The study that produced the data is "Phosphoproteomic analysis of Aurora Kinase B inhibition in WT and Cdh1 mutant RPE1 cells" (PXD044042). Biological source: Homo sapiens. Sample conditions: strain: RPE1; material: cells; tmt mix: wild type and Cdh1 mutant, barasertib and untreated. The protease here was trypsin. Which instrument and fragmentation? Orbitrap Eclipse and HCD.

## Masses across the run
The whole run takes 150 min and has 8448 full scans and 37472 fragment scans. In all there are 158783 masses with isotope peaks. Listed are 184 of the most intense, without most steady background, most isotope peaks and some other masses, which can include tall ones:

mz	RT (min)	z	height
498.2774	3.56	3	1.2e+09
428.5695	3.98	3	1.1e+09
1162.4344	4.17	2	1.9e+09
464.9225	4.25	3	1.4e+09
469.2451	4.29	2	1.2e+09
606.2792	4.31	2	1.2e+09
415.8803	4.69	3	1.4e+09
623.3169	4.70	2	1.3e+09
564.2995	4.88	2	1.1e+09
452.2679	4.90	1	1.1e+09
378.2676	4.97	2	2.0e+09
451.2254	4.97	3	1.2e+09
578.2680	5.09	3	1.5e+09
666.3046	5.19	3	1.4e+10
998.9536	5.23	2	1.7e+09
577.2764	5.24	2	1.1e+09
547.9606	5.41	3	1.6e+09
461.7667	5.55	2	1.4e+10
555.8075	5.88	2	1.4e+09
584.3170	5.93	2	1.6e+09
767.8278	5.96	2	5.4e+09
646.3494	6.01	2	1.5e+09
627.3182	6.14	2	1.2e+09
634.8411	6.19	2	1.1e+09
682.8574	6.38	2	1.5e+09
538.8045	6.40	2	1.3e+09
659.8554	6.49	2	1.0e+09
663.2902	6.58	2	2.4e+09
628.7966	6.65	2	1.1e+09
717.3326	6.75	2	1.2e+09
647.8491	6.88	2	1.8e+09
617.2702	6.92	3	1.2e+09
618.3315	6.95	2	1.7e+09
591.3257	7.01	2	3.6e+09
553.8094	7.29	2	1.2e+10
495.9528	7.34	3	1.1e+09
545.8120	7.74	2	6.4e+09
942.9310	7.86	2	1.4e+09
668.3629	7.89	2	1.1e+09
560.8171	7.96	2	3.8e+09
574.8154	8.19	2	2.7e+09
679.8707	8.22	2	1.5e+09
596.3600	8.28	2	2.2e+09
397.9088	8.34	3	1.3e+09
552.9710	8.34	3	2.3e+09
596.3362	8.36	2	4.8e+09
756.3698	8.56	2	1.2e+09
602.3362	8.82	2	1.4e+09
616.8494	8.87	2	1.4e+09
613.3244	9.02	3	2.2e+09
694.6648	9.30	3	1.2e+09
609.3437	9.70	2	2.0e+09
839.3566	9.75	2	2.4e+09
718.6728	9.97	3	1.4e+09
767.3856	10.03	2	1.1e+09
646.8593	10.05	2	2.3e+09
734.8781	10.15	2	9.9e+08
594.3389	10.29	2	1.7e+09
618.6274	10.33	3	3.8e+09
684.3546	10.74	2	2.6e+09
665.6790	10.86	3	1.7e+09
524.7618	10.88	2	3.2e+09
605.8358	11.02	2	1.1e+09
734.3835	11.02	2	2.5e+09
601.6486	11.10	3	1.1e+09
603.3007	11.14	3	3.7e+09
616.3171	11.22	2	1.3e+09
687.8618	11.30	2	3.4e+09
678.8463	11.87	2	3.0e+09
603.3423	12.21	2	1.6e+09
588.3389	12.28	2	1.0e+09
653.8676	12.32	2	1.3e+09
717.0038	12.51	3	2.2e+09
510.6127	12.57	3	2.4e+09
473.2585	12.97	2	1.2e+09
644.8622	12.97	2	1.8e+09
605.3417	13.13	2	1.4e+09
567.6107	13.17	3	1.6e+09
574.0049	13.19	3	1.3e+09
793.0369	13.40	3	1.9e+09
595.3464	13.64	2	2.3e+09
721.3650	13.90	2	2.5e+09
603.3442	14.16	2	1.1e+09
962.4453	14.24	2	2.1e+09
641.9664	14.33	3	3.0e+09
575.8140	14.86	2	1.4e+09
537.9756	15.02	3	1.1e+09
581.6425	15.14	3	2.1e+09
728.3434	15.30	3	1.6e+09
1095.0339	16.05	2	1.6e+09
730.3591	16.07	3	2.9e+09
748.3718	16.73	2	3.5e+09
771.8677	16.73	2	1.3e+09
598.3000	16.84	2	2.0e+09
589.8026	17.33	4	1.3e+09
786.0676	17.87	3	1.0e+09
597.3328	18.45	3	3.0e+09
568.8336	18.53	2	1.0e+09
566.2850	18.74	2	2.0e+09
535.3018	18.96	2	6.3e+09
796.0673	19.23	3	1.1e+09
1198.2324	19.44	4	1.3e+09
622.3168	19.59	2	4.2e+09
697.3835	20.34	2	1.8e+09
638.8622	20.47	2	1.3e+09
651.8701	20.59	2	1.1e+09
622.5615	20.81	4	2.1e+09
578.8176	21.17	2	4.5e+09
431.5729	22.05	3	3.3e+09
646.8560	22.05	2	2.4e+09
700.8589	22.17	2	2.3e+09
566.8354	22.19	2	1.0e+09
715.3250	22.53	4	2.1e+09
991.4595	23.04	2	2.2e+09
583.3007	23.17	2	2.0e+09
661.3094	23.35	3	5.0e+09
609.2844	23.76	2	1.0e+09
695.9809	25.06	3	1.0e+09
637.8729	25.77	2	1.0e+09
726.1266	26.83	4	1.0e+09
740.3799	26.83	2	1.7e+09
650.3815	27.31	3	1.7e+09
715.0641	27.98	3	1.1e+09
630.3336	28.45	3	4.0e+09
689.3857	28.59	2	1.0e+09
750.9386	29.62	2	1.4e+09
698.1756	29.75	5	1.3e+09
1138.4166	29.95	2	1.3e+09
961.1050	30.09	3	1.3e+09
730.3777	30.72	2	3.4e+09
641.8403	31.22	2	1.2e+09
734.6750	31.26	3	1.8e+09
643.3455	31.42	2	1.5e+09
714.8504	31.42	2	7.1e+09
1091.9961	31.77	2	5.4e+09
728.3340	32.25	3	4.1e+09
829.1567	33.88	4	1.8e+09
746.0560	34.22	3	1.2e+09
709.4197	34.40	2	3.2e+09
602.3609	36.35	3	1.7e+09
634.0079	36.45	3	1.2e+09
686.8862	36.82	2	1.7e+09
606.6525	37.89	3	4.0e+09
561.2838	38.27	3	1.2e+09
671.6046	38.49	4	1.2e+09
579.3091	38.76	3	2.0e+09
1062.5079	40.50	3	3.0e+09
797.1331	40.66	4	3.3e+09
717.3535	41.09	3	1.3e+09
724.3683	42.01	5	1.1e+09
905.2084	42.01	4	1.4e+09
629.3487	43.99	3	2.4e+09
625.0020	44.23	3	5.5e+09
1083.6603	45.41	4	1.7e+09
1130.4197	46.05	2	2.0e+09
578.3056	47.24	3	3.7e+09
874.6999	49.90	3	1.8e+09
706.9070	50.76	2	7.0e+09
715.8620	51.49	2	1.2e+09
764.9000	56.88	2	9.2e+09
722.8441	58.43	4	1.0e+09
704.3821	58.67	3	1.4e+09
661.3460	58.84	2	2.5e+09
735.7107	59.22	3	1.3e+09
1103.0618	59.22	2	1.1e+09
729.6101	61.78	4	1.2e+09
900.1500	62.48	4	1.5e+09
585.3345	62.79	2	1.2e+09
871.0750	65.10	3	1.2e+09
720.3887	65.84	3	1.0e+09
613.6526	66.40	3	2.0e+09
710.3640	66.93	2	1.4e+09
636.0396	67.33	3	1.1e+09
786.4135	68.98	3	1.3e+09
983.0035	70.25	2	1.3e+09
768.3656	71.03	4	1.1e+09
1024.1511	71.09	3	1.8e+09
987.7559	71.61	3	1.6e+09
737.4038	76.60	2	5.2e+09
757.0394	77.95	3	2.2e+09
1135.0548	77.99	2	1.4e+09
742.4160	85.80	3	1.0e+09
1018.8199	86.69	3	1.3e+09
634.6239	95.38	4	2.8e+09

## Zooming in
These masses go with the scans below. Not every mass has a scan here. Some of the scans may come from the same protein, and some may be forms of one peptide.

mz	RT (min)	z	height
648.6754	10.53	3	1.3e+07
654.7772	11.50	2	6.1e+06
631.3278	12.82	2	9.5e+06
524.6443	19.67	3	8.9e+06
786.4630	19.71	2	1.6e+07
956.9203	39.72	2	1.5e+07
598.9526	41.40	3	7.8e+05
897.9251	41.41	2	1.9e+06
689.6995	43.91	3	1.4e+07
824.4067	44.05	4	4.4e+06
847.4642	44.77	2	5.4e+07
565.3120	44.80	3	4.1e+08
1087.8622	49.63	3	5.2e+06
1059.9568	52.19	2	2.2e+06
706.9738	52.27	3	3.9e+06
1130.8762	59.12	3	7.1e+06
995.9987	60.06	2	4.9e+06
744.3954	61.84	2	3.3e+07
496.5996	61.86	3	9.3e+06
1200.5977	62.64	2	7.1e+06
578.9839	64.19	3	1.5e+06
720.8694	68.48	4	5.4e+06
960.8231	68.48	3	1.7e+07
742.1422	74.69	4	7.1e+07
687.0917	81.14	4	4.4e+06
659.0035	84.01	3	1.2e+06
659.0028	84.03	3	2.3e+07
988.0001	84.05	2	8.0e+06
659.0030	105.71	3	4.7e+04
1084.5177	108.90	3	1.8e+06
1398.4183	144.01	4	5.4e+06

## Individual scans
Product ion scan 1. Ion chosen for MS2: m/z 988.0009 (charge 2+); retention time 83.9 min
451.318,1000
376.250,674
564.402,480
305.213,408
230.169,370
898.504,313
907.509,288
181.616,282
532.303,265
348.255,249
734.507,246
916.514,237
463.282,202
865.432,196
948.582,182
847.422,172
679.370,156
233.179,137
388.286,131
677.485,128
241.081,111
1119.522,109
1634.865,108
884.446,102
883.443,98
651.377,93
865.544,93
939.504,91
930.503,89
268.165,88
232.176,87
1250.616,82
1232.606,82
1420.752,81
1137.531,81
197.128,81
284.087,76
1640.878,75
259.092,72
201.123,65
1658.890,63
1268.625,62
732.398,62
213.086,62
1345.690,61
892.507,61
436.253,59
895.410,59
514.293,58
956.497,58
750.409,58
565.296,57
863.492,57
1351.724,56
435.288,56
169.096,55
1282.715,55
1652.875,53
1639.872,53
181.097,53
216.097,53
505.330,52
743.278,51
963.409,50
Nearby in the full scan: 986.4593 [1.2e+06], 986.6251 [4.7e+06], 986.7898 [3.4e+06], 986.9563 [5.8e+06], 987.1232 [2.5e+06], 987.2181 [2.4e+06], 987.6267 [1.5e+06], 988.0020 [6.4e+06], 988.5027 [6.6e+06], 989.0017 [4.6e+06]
Peak identities:
451.318: y1+ +K(tmtpro)
564.402: y2+ +L
677.485: y3+ +I
734.507: y4+ +G
865.544: y5+ +M
376.250: b1+ +(tmtpro)-A
463.282: b2+ +S
963.409: b6+
948.582: y6-CH4SO+
532.303: b3-H3PO4+
679.370: b4-H3PO4+
750.409: b5-H3PO4+
865.432: b6-H3PO4+
348.255: a1+
435.288: a2+
305.213: cleaved tag
Leading candidate: (tmtpro)-ASS(ph)FADM(ox)MGILK(tmtpro)
Probability correct: 0.95
Could also be: nothing close
Protein: Mitochondrial fission regulator 1-like (MTFR1L, Q9H019)

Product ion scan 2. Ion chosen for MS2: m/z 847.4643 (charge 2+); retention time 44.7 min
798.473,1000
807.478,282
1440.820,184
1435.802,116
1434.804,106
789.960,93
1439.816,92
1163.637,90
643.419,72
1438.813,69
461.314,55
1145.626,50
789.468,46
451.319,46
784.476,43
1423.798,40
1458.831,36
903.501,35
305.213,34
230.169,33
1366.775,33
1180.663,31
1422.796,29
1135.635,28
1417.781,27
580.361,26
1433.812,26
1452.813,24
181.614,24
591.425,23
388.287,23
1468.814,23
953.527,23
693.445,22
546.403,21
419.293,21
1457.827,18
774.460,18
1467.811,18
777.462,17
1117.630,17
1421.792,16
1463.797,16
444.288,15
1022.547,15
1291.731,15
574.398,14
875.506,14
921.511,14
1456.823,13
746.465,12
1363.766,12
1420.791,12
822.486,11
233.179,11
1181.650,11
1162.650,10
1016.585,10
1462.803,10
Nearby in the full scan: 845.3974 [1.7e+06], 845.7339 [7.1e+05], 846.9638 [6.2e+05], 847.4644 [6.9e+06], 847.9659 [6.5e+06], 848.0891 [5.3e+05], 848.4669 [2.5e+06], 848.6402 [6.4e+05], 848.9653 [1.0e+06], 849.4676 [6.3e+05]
Peak identities:
451.319: y1+ +K(tmtpro)
580.361: y2+ +E
693.445: y3+ +I
822.486: y4+ +E
953.527: y5+ +M
461.314: b1+ +(tmtpro)-R
574.398: b2+ +L
1022.547: y6-H3PO4+
1135.635: y7-H3PO4+
643.419: b3-H3PO4+
774.460: b4-H3PO4+
903.501: b5-H3PO4+
1016.585: b6-H3PO4+
1145.626: b7-H3PO4+
546.403: a2+
798.473: precursor-H3PO4++
305.213: cleaved tag
Leading candidate: (tmtpro)-RLS(ph)MEIEK(tmtpro)
Probability correct: 0.99
Could also be: nothing close
Protein: Merlin (NF2, P35240)

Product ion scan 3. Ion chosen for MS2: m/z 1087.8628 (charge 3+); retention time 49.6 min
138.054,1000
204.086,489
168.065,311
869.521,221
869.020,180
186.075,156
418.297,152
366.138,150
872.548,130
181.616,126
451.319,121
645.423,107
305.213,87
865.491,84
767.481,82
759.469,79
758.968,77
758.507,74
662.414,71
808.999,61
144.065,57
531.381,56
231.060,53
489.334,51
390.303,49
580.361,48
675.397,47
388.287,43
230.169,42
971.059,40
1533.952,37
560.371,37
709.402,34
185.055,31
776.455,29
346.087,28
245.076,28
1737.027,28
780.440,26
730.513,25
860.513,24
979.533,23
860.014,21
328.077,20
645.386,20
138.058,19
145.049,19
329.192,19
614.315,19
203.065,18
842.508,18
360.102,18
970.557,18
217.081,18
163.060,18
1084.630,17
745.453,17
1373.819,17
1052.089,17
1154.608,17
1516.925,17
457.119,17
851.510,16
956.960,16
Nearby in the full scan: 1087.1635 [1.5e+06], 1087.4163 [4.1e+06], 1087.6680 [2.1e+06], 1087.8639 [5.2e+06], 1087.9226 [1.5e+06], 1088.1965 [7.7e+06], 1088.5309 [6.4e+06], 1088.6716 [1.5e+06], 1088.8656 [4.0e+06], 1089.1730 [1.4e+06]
Peak identities:
451.319: y1+ +K(tmtpro)
662.414: y3+ +PN
776.455: y4+ +N
418.297: b1+ +(tmtpro)-L
531.381: b2+ +L
645.423: b3+ +N
758.507: b4+ +I
872.548: b5+ +N
645.386: y3-NH3+
390.303: a1+
730.513: a4+
138.054: HexNAc fragment
144.065: HexNAc fragment
168.065: HexNAc-2H2O
186.075: HexNAc-H2O
204.086: HexNAc
366.138: HexHexNAc
767.481: Y0++
869.020: Y1++
970.557: Y2++
1533.952: Y0+
1737.027: Y1+
305.213: cleaved tag
869.521: Y1++ isotope
971.059: Y2++ isotope
Leading candidate: (tmtpro)-LLNINPNK(tmtpro), glycosylated (about 1728 Da of glycan, composition uncertain)
Probability correct: 0.90
Could also be: nothing close
Protein: Lysosome-associated membrane glycoprotein 1 (LAMP1, P11279)

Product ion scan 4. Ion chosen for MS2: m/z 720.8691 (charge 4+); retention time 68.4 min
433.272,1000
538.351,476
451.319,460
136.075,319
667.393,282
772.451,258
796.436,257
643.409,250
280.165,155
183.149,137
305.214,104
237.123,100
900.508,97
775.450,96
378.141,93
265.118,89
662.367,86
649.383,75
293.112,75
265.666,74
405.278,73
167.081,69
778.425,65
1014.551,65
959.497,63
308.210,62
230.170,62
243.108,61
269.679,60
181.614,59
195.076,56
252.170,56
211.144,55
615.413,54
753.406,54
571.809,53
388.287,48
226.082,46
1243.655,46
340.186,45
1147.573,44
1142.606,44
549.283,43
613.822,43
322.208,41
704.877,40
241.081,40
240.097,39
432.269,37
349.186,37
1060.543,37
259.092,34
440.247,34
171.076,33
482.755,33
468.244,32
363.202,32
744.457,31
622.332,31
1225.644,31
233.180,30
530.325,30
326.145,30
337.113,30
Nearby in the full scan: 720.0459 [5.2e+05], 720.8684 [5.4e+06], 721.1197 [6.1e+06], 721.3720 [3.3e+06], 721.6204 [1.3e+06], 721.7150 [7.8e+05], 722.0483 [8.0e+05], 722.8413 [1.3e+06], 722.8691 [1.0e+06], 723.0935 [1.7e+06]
Peak identities:
451.319: y1+ +K(tmtpro)
538.351: y2+ +S
269.679: y2++
667.393: y3+ +E
796.436: y4+ +E
959.497: y5+ +Y
1060.543: y6+ +T
1147.573: y7+ +S
433.272: b1+ +(tmtpro)-Q
530.325: b2+ +P
643.409: b3+ +L
772.451: b4+ +E
900.508: b5+ +Q
1014.551: b6+ +N
1142.606: b7+ +Q
1243.655: b8+ +T
649.383: y3-H2O+
778.425: y4-H2O+
1225.644: b8-H2O+
405.278: a1+
615.413: a3+
744.457: a4+
183.149: int PL-CO
211.144: int PL
237.123: int TY-CO
241.081: int EE-H2O
243.108: int QN
259.092: int EE
265.118: int TY
293.112: int YE
340.186: int PLE
378.141: int IS(ph)P
468.244: int PLEQ
136.075: imm Y
305.214: cleaved tag
Leading candidate: (tmtpro)-QPLEQNQTIS(ph)PLSTYEESK(tmtpro)
Probability correct: 0.98
Could also be: nothing close
Protein: Zinc finger protein 148 (ZNF148, Q9UQR1)

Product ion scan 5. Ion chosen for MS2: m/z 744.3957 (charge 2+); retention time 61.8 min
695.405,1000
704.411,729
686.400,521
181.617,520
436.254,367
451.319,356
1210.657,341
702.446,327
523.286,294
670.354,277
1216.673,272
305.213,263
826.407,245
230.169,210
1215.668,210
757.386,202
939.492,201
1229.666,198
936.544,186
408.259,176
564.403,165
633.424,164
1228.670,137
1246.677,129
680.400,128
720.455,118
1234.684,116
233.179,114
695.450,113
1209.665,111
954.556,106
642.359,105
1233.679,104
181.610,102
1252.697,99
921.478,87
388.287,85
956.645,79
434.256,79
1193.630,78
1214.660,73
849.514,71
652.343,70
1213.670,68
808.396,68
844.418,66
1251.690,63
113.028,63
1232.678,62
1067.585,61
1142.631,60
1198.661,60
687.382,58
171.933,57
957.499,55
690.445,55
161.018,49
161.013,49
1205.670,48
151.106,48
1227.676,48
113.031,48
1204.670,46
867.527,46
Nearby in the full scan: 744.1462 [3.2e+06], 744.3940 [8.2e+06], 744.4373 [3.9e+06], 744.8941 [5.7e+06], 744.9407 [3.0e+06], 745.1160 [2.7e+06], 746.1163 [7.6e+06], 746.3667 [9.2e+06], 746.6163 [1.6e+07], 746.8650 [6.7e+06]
Peak identities:
451.319: y1+ +K(tmtpro)
564.403: y2+ +L
436.254: b1+ +(tmtpro)-M
523.286: b2+ +S
670.354: b3+ +F
757.386: b4+ +S
633.424: y3-H3PO4+
720.455: y4-H3PO4+
867.527: y5-H3PO4+
954.556: y6-H3PO4+
652.343: b3-H2O+
826.407: b5-H3PO4+
939.492: b6-H3PO4+
408.259: a1+
642.359: a3+
695.405: precursor-H3PO4++
305.213: cleaved tag
Leading candidate: (tmtpro)-MSFSS(ph)LK(tmtpro)
Probability correct: 0.99
Could also be: nothing close
Protein: Merlin (NF2, P35240)

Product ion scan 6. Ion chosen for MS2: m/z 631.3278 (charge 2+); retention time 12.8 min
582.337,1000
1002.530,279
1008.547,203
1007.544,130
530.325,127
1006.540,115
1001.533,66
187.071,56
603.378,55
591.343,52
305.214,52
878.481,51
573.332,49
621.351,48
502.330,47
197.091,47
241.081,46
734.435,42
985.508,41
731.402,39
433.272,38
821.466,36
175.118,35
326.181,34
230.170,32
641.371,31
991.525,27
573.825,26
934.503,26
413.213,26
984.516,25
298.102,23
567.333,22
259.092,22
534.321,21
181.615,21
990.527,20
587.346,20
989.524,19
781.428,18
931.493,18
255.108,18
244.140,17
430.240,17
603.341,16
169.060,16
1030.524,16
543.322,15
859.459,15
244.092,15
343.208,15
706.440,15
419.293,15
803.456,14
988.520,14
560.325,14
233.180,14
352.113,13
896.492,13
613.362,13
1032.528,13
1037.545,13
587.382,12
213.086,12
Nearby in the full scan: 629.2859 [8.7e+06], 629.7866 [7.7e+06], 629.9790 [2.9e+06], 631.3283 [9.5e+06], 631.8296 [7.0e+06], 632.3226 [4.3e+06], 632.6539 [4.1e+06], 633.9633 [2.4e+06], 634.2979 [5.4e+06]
Peak identities:
175.118: y1+ +R
433.272: b1+ +(tmtpro)-Q
534.321: b2+ +T
621.351: b3+ +S
734.435: b4+ +L
821.466: b5+ +S
244.140: y2-H3PO4+
343.208: y3-H3PO4+
430.240: y4-H3PO4+
543.322: y5-H3PO4+
731.402: y7-H3PO4+
603.341: b3-H2O+
803.456: b5-H2O+
706.440: a4+
582.337: precursor-H3PO4++
305.214: cleaved tag
Leading candidate: (tmtpro)-QTSLSVS(ph)R
Probability correct: 0.95
Could also be: nothing close
Protein: Protein TASOR 2 (TASOR2, Q5VWN6)

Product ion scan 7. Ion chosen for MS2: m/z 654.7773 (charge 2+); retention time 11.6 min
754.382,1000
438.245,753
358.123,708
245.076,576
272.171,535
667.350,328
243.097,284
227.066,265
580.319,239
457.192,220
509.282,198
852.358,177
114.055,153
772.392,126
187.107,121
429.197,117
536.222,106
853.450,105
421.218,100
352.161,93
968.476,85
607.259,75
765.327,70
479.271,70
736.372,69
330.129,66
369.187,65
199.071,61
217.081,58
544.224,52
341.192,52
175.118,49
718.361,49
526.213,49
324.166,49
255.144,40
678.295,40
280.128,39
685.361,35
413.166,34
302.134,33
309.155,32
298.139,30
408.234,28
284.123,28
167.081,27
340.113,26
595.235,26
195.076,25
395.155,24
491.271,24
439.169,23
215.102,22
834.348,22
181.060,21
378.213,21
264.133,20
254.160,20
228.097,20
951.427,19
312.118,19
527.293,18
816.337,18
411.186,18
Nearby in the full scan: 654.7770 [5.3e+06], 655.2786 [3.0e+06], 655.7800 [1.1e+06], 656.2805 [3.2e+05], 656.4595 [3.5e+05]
Peak identities:
175.118: y1+ +R
272.171: y2+ +P
439.169: y3+ +S(ph)
536.222: y4+ +P
607.259: y5+ +A
678.295: y6+ +A
765.327: y7+ +S
852.358: y8+ +S
951.427: y9+ +V
114.055: b1+ +(ac)-A
243.097: b2+ +E
358.123: b3+ +D
457.192: b4+ +V
544.224: b5+ +S
254.160: y2-H2O+
255.144: y2-NH3+
341.192: y3-H3PO4+
438.245: y4-H3PO4+
509.282: y5-H3PO4+
580.319: y6-H3PO4+
667.350: y7-H3PO4+
754.382: y8-H3PO4+
834.348: y8-H2O+
853.450: y9-H3PO4+
968.476: y10-H3PO4+
340.113: b3-H2O+
526.213: b5-H2O+
215.102: a2+
330.129: a3+
429.197: a4+
187.107: int VS
217.081: int ED-CO
227.066: int ED-H2O
245.076: int ED
284.123: int DVS-H2O
302.134: int DVS
Leading candidate: (ac)-AEDVSSAAPS(ph)PR
Probability correct: 0.99
Could also be: nothing close
Protein: Telomeric repeat-binding factor 1 (TERF1, P54274)

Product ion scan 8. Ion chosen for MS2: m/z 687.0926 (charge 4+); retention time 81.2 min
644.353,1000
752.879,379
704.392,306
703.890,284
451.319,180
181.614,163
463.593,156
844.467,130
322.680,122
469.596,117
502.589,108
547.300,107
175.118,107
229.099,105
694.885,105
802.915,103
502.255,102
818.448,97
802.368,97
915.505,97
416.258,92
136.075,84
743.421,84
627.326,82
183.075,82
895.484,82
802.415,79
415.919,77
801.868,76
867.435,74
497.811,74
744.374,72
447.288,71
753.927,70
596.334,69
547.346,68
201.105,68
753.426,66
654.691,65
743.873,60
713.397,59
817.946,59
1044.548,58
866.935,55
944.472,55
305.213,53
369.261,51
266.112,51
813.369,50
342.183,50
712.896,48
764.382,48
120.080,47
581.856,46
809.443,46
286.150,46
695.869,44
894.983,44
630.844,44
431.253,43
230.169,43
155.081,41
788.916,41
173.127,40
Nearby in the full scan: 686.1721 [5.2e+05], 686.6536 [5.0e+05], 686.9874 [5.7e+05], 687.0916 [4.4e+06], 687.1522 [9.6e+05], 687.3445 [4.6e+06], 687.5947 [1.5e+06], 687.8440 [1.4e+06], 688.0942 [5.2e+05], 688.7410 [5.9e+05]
Peak identities:
175.118: y1+ +R
416.258: y3+ +LQ
547.300: y4+ +M
644.353: y5+ +P
322.680: y5++
743.421: y6+ +V
844.467: y7+ +T
915.505: y8+ +A
1044.548: y9+ +E
369.261: b1++ +(tmtpro)-K(tmtpro)
596.334: b5++
801.868: b8++ +S(ph)ED
286.150: y2-NH3+
627.326: y5-NH3+
447.288: b3-H3PO4++
497.811: b4-H3PO4++
547.346: b5-H3PO4++
630.844: b6-H3PO4++
752.879: b8-H3PO4++
802.415: b9-H3PO4++
866.935: b10-H3PO4++
201.105: int PM-CO
229.099: int PM
342.183: int PML
305.213: cleaved tag
802.368: b8++ isotope
802.915: b9-H3PO4++ isotope
867.435: b10-H3PO4++ isotope
Leading candidate: (tmtpro)-K(tmtpro)SS(ph)TVS(ph)EDVEATVPMLQR
Probability correct: 0.55
Could also be: (tmtpro)-K(tmtpro)S(ph)STVS(ph)EDVEATVPMLQR 0.40
Localization is not certain.
Protein: Volume-regulated anion channel subunit LRRC8A (LRRC8A, Q8IWT6)

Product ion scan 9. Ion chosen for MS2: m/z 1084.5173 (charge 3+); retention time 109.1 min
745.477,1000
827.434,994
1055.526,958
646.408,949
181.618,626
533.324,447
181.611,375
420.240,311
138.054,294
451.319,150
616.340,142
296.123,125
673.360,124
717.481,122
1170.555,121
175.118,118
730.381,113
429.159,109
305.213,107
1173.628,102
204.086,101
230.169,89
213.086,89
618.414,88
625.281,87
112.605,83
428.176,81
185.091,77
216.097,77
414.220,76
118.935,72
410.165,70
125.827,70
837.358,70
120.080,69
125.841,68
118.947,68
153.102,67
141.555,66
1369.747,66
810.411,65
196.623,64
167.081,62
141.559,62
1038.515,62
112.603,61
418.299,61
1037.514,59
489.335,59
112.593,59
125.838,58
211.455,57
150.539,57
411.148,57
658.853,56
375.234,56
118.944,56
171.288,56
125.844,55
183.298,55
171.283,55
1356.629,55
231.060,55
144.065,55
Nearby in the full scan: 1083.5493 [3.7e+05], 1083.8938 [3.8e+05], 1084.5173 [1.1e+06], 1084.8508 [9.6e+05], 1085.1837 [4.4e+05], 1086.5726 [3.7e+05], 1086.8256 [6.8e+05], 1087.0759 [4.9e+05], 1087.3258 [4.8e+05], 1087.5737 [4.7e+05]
Peak identities:
175.118: y1+ +R
375.234: y3+ +LS
616.340: y6+ +PGS
673.360: y7+ +G
730.381: y8+ +G
827.434: y9+ +P
414.220: y9++
1055.526: y11+ +PM
1170.555: y12+ +D
1356.629: y13+ +W
420.240: b1+ +(tmtpro)-D
533.324: b2+ +I
646.408: b3+ +L
745.477: b4+ +V
1173.628: b8+
810.411: y9-NH3+
1037.514: y11-H2O+
1369.747: b10-H3PO4+
618.414: a3+
717.481: a4+
167.081: int PS-H2O
185.091: int PS
213.086: int PD
216.097: int SQ
428.176: int PDSQ
429.159: int PSED
305.213: cleaved tag
1038.515: y11-H2O+ isotope
Leading candidate: (tmtpro)-DILVPSEDLT(ph)PDSQWDPMPGGPGSLSR as its M+1 isotope
Probability correct: 0.80
Could also be: (tmtpro)-DILVPSEDLTPDS(ph)QWDPMPGGPGSLSR as its M+1 isotope 0.15; (tmtpro)-DILVPS(ph)EDLTPDSQWDPMPGGPGSLSR as its M+1 isotope 0.05
Localization is not certain.
Protein: Amyloid-beta A4 precursor protein-binding family A member 3 (APBA3, O96018)

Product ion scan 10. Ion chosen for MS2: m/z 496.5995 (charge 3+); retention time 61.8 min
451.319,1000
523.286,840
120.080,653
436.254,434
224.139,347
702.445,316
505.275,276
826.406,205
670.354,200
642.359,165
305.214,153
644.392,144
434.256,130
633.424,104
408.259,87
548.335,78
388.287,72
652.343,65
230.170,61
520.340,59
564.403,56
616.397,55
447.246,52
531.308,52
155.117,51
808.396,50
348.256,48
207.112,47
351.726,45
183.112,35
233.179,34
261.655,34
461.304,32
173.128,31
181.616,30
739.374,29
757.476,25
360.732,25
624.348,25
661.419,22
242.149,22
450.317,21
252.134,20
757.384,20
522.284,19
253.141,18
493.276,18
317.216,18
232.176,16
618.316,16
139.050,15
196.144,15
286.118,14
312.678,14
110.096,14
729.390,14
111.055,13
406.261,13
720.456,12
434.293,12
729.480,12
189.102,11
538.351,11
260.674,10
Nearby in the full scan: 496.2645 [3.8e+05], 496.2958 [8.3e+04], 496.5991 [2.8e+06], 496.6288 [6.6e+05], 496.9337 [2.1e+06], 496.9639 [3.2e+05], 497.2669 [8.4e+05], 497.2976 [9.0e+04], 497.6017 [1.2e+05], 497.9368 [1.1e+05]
Same neutral mass as scan 5, in a different charge state and at about the same time. Shared peaks include scan 5's b1+, b2+, b3+, b4+, y1+ and y2+.
Peak identities:
451.319: y1+ +K(tmtpro)
564.403: y2+ +L
436.254: b1+ +(tmtpro)-M
523.286: b2+ +S
670.354: b3+ +F
757.384: b4+ +S
434.293: y1-NH3+
633.424: y3-H3PO4+
317.216: y3-H3PO4++
720.456: y4-H3PO4+
360.732: y4-H3PO4++
505.275: b2-H2O+
652.343: b3-H2O+
739.374: b4-H2O+
826.406: b5-H3PO4+
408.259: a1+
642.359: a3+
729.390: a4+
120.080: imm F
305.214: cleaved tag
Leading candidate: (tmtpro)-MSFSS(ph)LK(tmtpro)
Probability correct: 0.99
Could also be: nothing close
Protein: Merlin (NF2, P35240)

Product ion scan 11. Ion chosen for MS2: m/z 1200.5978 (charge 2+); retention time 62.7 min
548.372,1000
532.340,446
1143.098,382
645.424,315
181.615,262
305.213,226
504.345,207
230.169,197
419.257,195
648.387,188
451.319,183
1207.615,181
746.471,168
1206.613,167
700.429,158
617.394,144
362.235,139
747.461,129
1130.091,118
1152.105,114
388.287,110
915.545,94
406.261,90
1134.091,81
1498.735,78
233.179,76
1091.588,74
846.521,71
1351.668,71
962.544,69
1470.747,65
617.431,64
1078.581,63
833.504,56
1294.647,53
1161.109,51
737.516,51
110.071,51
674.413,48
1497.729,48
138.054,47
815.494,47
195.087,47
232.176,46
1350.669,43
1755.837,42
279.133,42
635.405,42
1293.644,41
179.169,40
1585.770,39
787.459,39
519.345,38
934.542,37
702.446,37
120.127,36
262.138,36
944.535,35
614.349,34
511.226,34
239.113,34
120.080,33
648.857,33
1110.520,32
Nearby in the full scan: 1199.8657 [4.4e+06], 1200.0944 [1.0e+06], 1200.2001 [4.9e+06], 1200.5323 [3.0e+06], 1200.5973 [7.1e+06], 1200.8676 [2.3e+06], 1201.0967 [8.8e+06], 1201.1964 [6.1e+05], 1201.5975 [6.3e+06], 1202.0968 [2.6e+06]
Peak identities:
451.319: y1+ +K(tmtpro)
548.372: y2+ +P
362.235: b1+ +(tmtpro)-G
419.257: b2+ +G
532.340: b3+ +L
645.424: b4+ +L
746.471: b5+ +T
833.504: b6+ +S
962.544: b7+ +E
1091.588: b8+ +E
1206.613: b9+ +D
1293.644: b10+ +S
1350.669: b11+ +G
1497.729: b12+ +F
617.394: y3-H3PO4+
815.494: b6-H2O+
944.535: b7-H2O+
504.345: a3+
617.431: a4+
120.080: imm F
305.213: cleaved tag
1207.615: b9+ isotope
1294.647: b10+ isotope
1498.735: b12+ isotope
Leading candidate: (tmtpro)-GGLLTSEEDSGFSTS(ph)PK(tmtpro)
Probability correct: 0.40
Could also be: (tmtpro)-GGLLTSEEDSGFST(ph)SPK(tmtpro) 0.30; (tmtpro)-GGLLTSEEDSGFS(ph)TSPK(tmtpro) 0.30
Localization is not certain.
Protein: Zinc finger protein 148 (ZNF148, Q9UQR1)

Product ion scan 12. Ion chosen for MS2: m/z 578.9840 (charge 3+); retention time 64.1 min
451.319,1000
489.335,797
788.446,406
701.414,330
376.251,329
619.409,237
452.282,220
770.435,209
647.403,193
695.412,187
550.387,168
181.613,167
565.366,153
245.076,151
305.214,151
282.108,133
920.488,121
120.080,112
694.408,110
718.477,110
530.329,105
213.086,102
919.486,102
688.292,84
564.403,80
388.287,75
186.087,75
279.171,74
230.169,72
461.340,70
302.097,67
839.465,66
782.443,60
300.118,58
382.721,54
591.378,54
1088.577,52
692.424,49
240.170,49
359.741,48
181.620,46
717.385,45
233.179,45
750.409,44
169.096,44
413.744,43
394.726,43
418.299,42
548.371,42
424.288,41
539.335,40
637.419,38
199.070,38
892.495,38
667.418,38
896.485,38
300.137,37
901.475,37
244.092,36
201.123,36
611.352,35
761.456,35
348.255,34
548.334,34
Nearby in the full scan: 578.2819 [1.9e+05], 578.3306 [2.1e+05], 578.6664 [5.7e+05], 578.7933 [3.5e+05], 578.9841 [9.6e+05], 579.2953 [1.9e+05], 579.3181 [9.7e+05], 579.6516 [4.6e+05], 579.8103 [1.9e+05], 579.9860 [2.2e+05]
Peak identities:
451.319: y1+ +K(tmtpro)
550.387: y2+ +V
717.385: y3+ +S(ph)
376.251: b1+ +(tmtpro)-A
489.335: b2+ +L
701.414: b4+ +PD
788.446: b5+ +S
919.486: b6+ +M
619.409: y3-H3PO4+
718.477: y4-H3PO4+
359.741: y4-H3PO4++
770.435: b5-H2O+
901.475: b6-H2O+
348.255: a1+
461.340: a2+
213.086: int PD
282.108: int PDS-H2O
300.118: int PDS
305.214: cleaved tag
Leading candidate: (tmtpro)-ALPDSMVS(ph)VK(tmtpro)
Probability correct: 0.99
Could also be: nothing close
Protein: Next to BRCA1 gene 1 protein (NBR1, Q14596)

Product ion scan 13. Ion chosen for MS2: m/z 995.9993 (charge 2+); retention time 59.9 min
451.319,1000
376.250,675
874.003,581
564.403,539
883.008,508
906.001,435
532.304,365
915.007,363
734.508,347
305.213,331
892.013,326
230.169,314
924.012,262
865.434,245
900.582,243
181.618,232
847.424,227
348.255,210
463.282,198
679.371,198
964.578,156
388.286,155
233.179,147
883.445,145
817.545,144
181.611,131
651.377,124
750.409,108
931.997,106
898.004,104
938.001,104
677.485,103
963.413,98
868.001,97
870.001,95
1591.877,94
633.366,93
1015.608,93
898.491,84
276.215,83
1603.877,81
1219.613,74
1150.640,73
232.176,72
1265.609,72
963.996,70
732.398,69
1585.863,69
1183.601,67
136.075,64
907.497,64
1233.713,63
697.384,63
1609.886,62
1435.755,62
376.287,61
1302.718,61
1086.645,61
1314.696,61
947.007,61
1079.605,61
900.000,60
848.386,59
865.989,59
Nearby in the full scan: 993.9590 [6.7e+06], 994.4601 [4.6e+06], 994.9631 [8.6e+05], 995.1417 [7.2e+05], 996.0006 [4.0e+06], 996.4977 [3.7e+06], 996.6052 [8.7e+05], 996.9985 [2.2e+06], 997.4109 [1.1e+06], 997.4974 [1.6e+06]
Relative to scan 1, the neutral mass is about 16.00 Da heavier. Recurring here: scan 1's b1+, b2+, b6+, y1+, y2+, y3+ and y4+.
Peak identities:
451.319: y1+ +K(tmtpro)
564.403: y2+ +L
677.485: y3+ +I
734.508: y4+ +G
376.250: b1+ +(tmtpro)-A
463.282: b2+ +S
848.386: b5+ +S(ph)FA
963.413: b6+ +D
817.545: y5-CH4SO+
964.578: y6-CH4SO+
1079.605: y7-CH4SO+
1150.640: y8-CH4SO+
532.304: b3-H3PO4+
679.371: b4-H3PO4+
750.409: b5-H3PO4+
865.434: b6-H3PO4+
348.255: a1+
947.007: precursor-H3PO4++
963.996: precursor-CH4SO++
305.213: cleaved tag
Leading candidate: (tmtpro)-ASS(ph)FADM(ox)M(ox)GILK(tmtpro)
Probability correct: 0.99
Could also be: nothing close
Protein: Mitochondrial fission regulator 1-like (MTFR1L, Q9H019)

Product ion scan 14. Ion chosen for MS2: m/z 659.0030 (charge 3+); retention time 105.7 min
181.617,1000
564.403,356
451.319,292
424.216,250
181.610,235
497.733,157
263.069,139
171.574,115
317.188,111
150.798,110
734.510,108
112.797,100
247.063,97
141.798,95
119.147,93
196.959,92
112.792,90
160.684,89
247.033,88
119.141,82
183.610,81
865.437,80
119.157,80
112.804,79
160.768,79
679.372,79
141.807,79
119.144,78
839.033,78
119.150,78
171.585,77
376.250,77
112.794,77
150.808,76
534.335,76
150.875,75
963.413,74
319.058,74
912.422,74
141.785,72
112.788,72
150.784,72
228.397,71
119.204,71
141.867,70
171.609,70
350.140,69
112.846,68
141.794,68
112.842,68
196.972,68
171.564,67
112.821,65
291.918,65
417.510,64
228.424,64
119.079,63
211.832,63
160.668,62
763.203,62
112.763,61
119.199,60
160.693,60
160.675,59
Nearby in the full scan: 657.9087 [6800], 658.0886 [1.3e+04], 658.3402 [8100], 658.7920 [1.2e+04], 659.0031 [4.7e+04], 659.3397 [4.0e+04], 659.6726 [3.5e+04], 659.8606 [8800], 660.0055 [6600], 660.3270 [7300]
Peak identities:
451.319: y1+ +K(tmtpro)
564.403: y2+ +L
734.510: y4+ +GI
376.250: b1+ +(tmtpro)-A
963.413: b6+
679.372: b4-H3PO4+
865.437: b6-H3PO4+
Leading candidate: (tmtpro)-ASS(ph)FADM(ox)MGILK(tmtpro)
Probability correct: 0.40
Could also be: (tmtpro)-AS(ph)SFADMM(ox)GILK(tmtpro) 0.35; (tmtpro)-AS(ph)SFADM(ox)MGILK(tmtpro) 0.25
Localization is not certain.
Protein: Mitochondrial fission regulator 1-like (MTFR1L, Q9H019)

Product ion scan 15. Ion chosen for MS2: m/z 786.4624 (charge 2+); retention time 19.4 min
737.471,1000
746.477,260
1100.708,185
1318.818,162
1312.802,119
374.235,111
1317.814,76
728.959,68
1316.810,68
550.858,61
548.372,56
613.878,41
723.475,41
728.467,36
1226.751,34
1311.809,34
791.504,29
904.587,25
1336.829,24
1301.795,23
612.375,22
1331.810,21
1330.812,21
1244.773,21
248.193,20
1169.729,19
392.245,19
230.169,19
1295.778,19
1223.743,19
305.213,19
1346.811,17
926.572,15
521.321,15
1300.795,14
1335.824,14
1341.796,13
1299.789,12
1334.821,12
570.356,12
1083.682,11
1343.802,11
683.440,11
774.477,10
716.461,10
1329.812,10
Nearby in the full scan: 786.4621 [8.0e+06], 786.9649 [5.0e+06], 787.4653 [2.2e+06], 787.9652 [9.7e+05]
Peak identities:
904.587: y5+
1100.708: y7+ +PV
550.858: y7++
1083.682: y7-NH3+
570.356: b3-H3PO4+
737.471: precursor-H3PO4++
305.213: cleaved tag
Leading candidate: (tmtpro)-S(ph)PVK(tmtpro)TVPR
Probability correct: 0.90
Could also be: nothing close
Protein: Protein TASOR 2 (TASOR2, Q5VWN6)

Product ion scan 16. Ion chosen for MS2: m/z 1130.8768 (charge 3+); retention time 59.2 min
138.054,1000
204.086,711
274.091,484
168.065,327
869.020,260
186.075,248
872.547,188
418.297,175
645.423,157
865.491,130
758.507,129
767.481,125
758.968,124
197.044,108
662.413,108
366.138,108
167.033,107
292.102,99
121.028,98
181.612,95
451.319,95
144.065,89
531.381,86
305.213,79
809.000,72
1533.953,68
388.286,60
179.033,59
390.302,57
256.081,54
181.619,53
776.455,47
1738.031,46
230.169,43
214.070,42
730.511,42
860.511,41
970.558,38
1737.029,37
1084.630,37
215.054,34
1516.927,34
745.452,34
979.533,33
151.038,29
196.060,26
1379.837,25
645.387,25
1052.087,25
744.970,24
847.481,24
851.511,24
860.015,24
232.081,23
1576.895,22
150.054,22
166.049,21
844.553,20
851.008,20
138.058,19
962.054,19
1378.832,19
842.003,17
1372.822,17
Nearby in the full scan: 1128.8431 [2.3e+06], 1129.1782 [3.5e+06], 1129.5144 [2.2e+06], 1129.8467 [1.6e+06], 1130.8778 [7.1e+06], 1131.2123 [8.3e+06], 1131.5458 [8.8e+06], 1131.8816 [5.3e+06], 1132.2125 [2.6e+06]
Peak identities:
451.319: y1+ +K(tmtpro)
662.413: y3+ +PN
776.455: y4+ +N
418.297: b1+ +(tmtpro)-L
531.381: b2+ +L
645.423: b3+ +N
758.507: b4+ +I
872.547: b5+ +N
645.387: y3-NH3+
390.302: a1+
730.511: a4+
844.553: a5+
138.054: HexNAc fragment
144.065: HexNAc fragment
168.065: HexNAc-2H2O
186.075: HexNAc-H2O
204.086: HexNAc
274.091: NeuAc-H2O
292.102: NeuAc
366.138: HexHexNAc
767.481: Y0++
869.020: Y1++
970.558: Y2++
1533.953: Y0+
1737.029: Y1+
305.213: cleaved tag
1738.031: Y1+ isotope
Leading candidate: (tmtpro)-LLNINPNK(tmtpro) plus an N-glycan near 1857 Da; its composition is open
Probability correct: 0.90
Could also be: nothing close
Protein: Lysosome-associated membrane glycoprotein 1 (LAMP1, P11279)

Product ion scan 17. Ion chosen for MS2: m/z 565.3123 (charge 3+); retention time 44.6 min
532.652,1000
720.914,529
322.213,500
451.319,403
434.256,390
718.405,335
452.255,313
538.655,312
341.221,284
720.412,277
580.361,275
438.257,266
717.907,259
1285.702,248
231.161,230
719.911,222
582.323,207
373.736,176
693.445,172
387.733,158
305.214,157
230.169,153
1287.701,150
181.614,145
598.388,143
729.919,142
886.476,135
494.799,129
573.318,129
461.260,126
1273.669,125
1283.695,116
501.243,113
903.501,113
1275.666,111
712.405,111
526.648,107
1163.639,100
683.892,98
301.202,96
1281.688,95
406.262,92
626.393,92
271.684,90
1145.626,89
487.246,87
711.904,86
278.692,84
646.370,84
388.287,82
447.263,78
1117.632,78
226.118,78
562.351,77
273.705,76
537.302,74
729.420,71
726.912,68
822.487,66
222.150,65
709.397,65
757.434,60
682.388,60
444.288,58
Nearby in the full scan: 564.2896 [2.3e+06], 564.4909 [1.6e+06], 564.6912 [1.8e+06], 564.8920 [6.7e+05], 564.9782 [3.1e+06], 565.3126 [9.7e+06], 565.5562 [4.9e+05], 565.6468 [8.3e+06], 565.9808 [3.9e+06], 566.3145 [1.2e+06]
The same neutral mass as scan 2, at another charge and at about the same time. Shared peaks include that scan's y1+, y2+, y3+ and y4+.
Peak identities:
451.319: y1+ +K(tmtpro)
580.361: y2+ +E
693.445: y3+ +I
822.487: y4+ +E
231.161: b1++ +(tmtpro)-R
501.243: b5++
562.351: y2-H2O+
322.213: b3-H3PO4++
387.733: b4-H3PO4++
903.501: b5-H3PO4+
452.255: b5-H3PO4++
1145.626: b7-H3PO4+
573.318: b7-H3PO4++
532.652: precursor-H3PO4+++
305.214: cleaved tag
Leading candidate: (tmtpro)-RLS(ph)MEIEK(tmtpro)
Probability correct: 0.99
Could also be: nothing close
Protein: Merlin (NF2, P35240)

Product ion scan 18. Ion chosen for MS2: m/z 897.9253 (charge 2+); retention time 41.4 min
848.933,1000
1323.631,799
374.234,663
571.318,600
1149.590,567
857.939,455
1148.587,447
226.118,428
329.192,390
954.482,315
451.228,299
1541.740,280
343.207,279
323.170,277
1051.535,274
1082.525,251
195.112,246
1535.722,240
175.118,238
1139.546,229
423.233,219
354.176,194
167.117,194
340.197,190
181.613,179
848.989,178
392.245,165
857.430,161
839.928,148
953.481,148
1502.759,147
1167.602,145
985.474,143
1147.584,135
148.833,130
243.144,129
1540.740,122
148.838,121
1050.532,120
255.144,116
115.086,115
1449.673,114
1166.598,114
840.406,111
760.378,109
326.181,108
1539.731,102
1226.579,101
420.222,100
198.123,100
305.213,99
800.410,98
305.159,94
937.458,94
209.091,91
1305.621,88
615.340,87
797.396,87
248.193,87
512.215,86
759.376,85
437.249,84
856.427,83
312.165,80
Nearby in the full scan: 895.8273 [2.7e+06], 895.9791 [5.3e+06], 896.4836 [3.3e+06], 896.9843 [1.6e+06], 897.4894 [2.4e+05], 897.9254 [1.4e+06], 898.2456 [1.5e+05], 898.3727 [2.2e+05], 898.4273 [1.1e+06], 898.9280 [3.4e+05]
Peak identities:
175.118: y1+ +R
329.192: y3+ +GP
571.318: y5+ +LE
985.474: y9+
1082.525: y10+ +P
1139.546: y11+ +G
1226.579: y12+ +S
1323.631: y13+ +P
255.144: y2-NH3+
312.165: y3-NH3+
1305.621: y13-H2O+
615.340: b4-H3PO4+
848.933: precursor-H3PO4++
323.170: int GPPA
512.215: int PPAMD
305.213: cleaved tag
Leading candidate: (tmtpro)-S(ph)PSGPPAMDLEGPR
Probability correct: 0.99
Could also be: nothing close
Protein: Amyloid-beta A4 precursor protein-binding family A member 3 (APBA3, O96018)

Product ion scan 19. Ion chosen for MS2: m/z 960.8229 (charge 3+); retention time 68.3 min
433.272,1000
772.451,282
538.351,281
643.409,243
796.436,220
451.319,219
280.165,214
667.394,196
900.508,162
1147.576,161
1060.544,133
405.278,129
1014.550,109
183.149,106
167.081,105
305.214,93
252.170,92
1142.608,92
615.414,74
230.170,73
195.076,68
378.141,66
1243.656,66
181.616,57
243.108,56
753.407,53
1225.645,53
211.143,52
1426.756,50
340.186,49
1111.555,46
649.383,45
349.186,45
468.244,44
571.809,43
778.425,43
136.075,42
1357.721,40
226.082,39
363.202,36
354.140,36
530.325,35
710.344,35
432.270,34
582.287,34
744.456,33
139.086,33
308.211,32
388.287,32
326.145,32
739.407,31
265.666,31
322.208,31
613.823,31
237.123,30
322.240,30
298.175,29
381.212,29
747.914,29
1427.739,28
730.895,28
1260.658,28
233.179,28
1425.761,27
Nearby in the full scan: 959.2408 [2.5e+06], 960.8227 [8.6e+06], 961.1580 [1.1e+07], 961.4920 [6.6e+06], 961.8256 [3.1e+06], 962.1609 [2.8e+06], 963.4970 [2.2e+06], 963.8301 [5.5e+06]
Same neutral mass as scan 4, at another charge and at about the same time. The peaks in common include that scan's b7+, b8+, y1+, y2+, y3+, y4+, y6+ and y7+.
Peak identities:
451.319: y1+ +K(tmtpro)
538.351: y2+ +S
667.394: y3+ +E
796.436: y4+ +E
1060.544: y6+ +TY
1147.576: y7+ +S
1260.658: y8+ +L
1357.721: y9+ +P
433.272: b1+ +(tmtpro)-Q
530.325: b2+ +P
643.409: b3+ +L
772.451: b4+ +E
900.508: b5+ +Q
1014.550: b6+ +N
1142.608: b7+ +Q
1243.656: b8+ +T
649.383: y3-H2O+
778.425: y4-H2O+
1225.645: b8-H2O+
1425.761: b10-H3PO4+
405.278: a1+
615.414: a3+
744.456: a4+
183.149: int PL-CO
211.143: int PL
243.108: int QN
280.165: int PLS-H2O
298.175: int PLS
340.186: int PLE
378.141: int IS(ph)P
468.244: int PLEQ
582.287: int PLEQN
710.344: int PLEQNQ
136.075: imm Y
305.214: cleaved tag
Leading candidate: (tmtpro)-QPLEQNQTIS(ph)PLSTYEESK(tmtpro)
Probability correct: 0.98
Could also be: nothing close
Protein: Zinc finger protein 148 (ZNF148, Q9UQR1)

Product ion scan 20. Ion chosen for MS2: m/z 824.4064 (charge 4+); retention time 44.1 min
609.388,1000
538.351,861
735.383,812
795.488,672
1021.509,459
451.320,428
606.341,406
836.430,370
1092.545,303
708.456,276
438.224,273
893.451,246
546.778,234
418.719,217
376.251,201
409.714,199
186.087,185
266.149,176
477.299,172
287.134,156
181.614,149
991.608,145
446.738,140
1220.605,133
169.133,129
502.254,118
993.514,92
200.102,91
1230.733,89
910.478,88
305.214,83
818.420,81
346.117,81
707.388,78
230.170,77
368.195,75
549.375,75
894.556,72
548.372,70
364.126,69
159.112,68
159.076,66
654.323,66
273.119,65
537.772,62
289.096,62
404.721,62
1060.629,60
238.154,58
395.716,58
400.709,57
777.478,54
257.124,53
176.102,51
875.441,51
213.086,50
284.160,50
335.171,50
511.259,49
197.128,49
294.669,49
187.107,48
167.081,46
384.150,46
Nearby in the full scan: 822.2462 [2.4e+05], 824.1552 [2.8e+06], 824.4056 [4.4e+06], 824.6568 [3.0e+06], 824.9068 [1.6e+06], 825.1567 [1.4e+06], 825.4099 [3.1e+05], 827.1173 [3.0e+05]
Peak identities:
451.320: y1+ +K(tmtpro)
538.351: y2+ +S
609.388: y3+ +A
708.456: y4+ +V
795.488: y5+ +S
894.556: y6+ +V
991.608: y7+ +P
376.251: b1+ +(tmtpro)-A
477.299: b2+ +T
606.341: b3+ +E
735.383: b4+ +E
836.430: b5+ +T
893.451: b6+ +G
1021.509: b7+ +Q
1092.545: b8+ +A
1220.605: b9+ +Q
777.478: y5-H2O+
1060.629: y8-H3PO4+
1230.733: y10-H3PO4+
818.420: b5-H2O+
875.441: b6-H2O+
707.388: a4+
993.514: a7+
159.076: int TG
159.112: int VS-CO
169.133: int PV-CO
186.087: int GQ
187.107: int VS
197.128: int PV
200.102: int QA
257.124: int GQA
266.149: int PVS-H2O
273.119: int QSG
284.160: int PVS
287.134: int TGQ
289.096: int C(cam)Q
346.117: int ANC(cam)
364.126: int S(ph)PV
305.214: cleaved tag
Leading candidate: (tmtpro)-ATEETGQAQSGQANC(cam)QGLS(ph)PVSVASK(tmtpro) as its M+1 isotope
Probability correct: 0.98
Could also be: nothing close
Protein: Zinc finger transcription factor Trps1 (TRPS1, Q9UHF7)

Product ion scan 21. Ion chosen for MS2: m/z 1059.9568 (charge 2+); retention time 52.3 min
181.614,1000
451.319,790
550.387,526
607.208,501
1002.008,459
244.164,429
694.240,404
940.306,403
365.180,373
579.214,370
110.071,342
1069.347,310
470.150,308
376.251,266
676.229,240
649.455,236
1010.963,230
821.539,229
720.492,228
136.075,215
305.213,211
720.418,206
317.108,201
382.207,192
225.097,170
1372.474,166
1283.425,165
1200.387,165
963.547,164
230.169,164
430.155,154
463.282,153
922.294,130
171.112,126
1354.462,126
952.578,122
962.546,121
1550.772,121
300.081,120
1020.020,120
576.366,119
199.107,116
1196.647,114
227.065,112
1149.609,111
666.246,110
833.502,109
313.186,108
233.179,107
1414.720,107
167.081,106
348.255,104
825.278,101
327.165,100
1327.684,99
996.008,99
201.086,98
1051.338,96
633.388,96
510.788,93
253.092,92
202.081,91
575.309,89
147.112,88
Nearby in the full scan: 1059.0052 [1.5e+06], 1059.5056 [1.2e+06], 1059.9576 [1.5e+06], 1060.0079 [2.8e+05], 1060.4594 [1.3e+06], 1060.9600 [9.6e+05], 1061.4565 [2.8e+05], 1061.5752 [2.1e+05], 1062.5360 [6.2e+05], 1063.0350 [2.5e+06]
Peak identities:
451.319: y1+ +K(tmtpro)
550.387: y2+ +V
649.455: y3+ +V
720.492: y4+ +A
821.539: y5+ +T
952.578: y6+ +M
1196.647: y8+ +DE
1327.684: y9+ +M
1414.720: y10+ +S
227.065: b2-H3PO4+
470.150: b4-H3PO4+
607.208: b5-H3PO4+
694.240: b6-H3PO4+
825.278: b7-H3PO4+
940.306: b8-H3PO4+
1069.347: b9-H3PO4+
1200.387: b10-H3PO4+
1372.474: b12-H3PO4+
1010.963: precursor-H3PO4++
171.112: int AV
225.097: int HS
253.092: int DH
110.071: imm H
305.213: cleaved tag
Leading candidate: (ac)-S(ph)DQDHSMDEMTAVVK(tmtpro)
Probability correct: 0.99
Could also be: nothing close
Protein: Transcription factor Sp1 (SP1, P08047)

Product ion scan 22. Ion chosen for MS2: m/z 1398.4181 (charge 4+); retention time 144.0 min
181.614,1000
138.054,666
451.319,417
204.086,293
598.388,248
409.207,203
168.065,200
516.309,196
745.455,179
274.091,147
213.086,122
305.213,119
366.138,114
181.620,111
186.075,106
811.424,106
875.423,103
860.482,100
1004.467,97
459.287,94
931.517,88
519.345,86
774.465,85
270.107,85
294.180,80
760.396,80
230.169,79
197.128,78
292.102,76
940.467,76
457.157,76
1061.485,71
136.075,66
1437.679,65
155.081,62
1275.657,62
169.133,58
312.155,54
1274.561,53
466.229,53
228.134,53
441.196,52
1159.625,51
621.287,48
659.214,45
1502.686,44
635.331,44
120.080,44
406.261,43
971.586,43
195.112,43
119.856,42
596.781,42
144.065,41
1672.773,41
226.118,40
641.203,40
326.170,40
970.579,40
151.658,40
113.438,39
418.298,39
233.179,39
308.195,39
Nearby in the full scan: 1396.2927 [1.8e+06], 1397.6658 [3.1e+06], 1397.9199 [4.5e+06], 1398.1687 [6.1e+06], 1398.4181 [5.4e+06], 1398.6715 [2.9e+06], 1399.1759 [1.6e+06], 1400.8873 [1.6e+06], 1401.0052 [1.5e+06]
Peak identities: none
Leading candidate: no confident match

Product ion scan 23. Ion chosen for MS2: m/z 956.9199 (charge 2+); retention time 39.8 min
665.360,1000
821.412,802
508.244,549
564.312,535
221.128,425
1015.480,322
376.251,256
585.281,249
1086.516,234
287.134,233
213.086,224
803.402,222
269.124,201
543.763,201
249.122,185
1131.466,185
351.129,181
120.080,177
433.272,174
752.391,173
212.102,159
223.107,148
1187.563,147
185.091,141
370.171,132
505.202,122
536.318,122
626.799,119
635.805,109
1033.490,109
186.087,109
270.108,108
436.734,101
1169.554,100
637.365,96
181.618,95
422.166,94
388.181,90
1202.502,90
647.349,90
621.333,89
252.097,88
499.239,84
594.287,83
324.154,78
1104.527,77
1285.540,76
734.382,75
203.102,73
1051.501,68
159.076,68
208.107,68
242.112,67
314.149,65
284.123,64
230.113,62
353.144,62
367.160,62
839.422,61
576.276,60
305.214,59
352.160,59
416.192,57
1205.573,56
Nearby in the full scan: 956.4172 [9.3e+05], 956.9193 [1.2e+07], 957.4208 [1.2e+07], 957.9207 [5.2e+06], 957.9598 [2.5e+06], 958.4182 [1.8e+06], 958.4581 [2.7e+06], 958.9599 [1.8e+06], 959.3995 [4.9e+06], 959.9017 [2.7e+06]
Peak identities:
223.107: y2+ +FG
324.154: y3+ +T
376.251: b1+ +(tmtpro)-A
433.272: b2+ +G
564.312: b3+ +M
665.360: b4+ +T
752.391: b5+ +S
1131.466: b8+ +S(ph)PD
1202.502: b9+ +A
647.349: b4-H2O+
734.382: b5-H2O+
821.412: b6-H3PO4+
1033.490: b8-H3PO4+
1104.527: b9-H3PO4+
1205.573: b10-H3PO4+
1285.540: b10-H2O+
536.318: a3+
637.365: a4+
159.076: int TG
185.091: int PD-CO
186.087: int GQ
203.102: int TT
212.102: int QT-H2O
213.086: int PD
221.128: int TF-CO
230.113: int QT
249.122: int TF
269.124: int TGQ-H2O
284.123: int PDA
287.134: int TGQ
388.181: int TTGQ
120.080: imm F
305.214: cleaved tag
Leading candidate: (tmtpro)-AGMTSS(ph)PDATTGQTFG
Probability correct: 0.98
Could also be: nothing close
Protein: Zinc finger protein 148 (ZNF148, Q9UQR1)

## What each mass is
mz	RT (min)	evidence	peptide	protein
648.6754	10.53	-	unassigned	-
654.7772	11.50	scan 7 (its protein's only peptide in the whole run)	(ac)-AEDVSSAAPS(ph)PR	TERF1 (rests on one peptide)
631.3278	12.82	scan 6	(tmtpro)-QTSLSVS(ph)R	TASOR2
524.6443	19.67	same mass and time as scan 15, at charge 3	(tmtpro)-S(ph)PVK(tmtpro)TVPR	TASOR2
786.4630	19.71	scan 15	(tmtpro)-S(ph)PVK(tmtpro)TVPR	TASOR2
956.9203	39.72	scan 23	(tmtpro)-AGMTSS(ph)PDATTGQTFG	ZNF148
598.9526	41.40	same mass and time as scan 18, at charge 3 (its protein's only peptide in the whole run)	(tmtpro)-S(ph)PSGPPAMDLEGPR	APBA3 (rests on one peptide)
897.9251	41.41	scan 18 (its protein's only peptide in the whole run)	(tmtpro)-S(ph)PSGPPAMDLEGPR	APBA3 (rests on one peptide)
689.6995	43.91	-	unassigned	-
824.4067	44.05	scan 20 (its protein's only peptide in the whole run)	(tmtpro)-ATEETGQAQSGQANC(cam)QGLS(ph)PVSVASK(tmtpro) as its M+1 isotope	TRPS1 (rests on one peptide)
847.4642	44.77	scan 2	(tmtpro)-RLS(ph)MEIEK(tmtpro)	NF2
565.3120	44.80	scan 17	(tmtpro)-RLS(ph)MEIEK(tmtpro)	NF2
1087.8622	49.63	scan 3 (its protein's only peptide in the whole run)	(tmtpro)-LLNINPNK(tmtpro) plus an N-glycan near 1728 Da; its composition is open	LAMP1 (rests on one peptide)
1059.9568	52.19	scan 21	(ac)-S(ph)DQDHSMDEMTAVVK(tmtpro)	SP1
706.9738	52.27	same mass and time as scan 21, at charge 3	(ac)-S(ph)DQDHSMDEMTAVVK(tmtpro)	SP1
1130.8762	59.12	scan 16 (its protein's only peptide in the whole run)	(tmtpro)-LLNINPNK(tmtpro), glycosylated (about 1857 Da of glycan, composition uncertain)	LAMP1 (rests on one peptide)
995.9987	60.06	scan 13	(tmtpro)-ASS(ph)FADM(ox)M(ox)GILK(tmtpro)	MTFR1L
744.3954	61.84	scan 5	(tmtpro)-MSFSS(ph)LK(tmtpro)	NF2
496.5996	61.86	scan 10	(tmtpro)-MSFSS(ph)LK(tmtpro)	NF2
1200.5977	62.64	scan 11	(tmtpro)-GGLLTSEEDSGFSTS(ph)PK(tmtpro) (site uncertain)	ZNF148
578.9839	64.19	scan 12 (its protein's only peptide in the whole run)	(tmtpro)-ALPDSMVS(ph)VK(tmtpro)	NBR1 (rests on one peptide)
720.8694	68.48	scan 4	(tmtpro)-QPLEQNQTIS(ph)PLSTYEESK(tmtpro)	ZNF148
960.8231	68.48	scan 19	(tmtpro)-QPLEQNQTIS(ph)PLSTYEESK(tmtpro)	ZNF148
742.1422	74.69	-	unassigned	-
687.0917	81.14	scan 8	(tmtpro)-K(tmtpro)SS(ph)TVS(ph)EDVEATVPMLQR (site uncertain)	LRRC8A
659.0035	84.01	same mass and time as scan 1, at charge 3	(tmtpro)-ASS(ph)FADM(ox)MGILK(tmtpro)	MTFR1L
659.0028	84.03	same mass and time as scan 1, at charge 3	(tmtpro)-ASS(ph)FADM(ox)MGILK(tmtpro)	MTFR1L
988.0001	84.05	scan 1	(tmtpro)-ASS(ph)FADM(ox)MGILK(tmtpro)	MTFR1L
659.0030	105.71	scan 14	(tmtpro)-ASS(ph)FADM(ox)MGILK(tmtpro) (site uncertain)	MTFR1L
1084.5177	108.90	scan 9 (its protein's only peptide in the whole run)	(tmtpro)-DILVPSEDLT(ph)PDSQWDPMPGGPGSLSR as its M+1 isotope (site uncertain)	APBA3 (rests on one peptide)
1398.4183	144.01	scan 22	unassigned	-

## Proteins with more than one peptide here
- Scans 2, 5, 10 and 17: 2 peptides of Merlin (NF2, P35240). These scans cover residues 9-15 and 516-523 of its 595 residues.
- Scans 4, 11, 19 and 23: 3 peptides of Zinc finger protein 148 (ZNF148, Q9UQR1). These scans cover residues 292-308, 403-421 and 779-794 of its 794 residues.
- Scans 6 and 15: 2 peptides of Protein TASOR 2 (TASOR2, Q5VWN6). These scans cover residues 444-451 and 1262-1269 of its 2430 residues.
- Scans 9 and 18: 2 peptides of Amyloid-beta A4 precursor protein-binding family A member 3 (APBA3, O96018). These scans cover residues 9-49 of its 575 residues.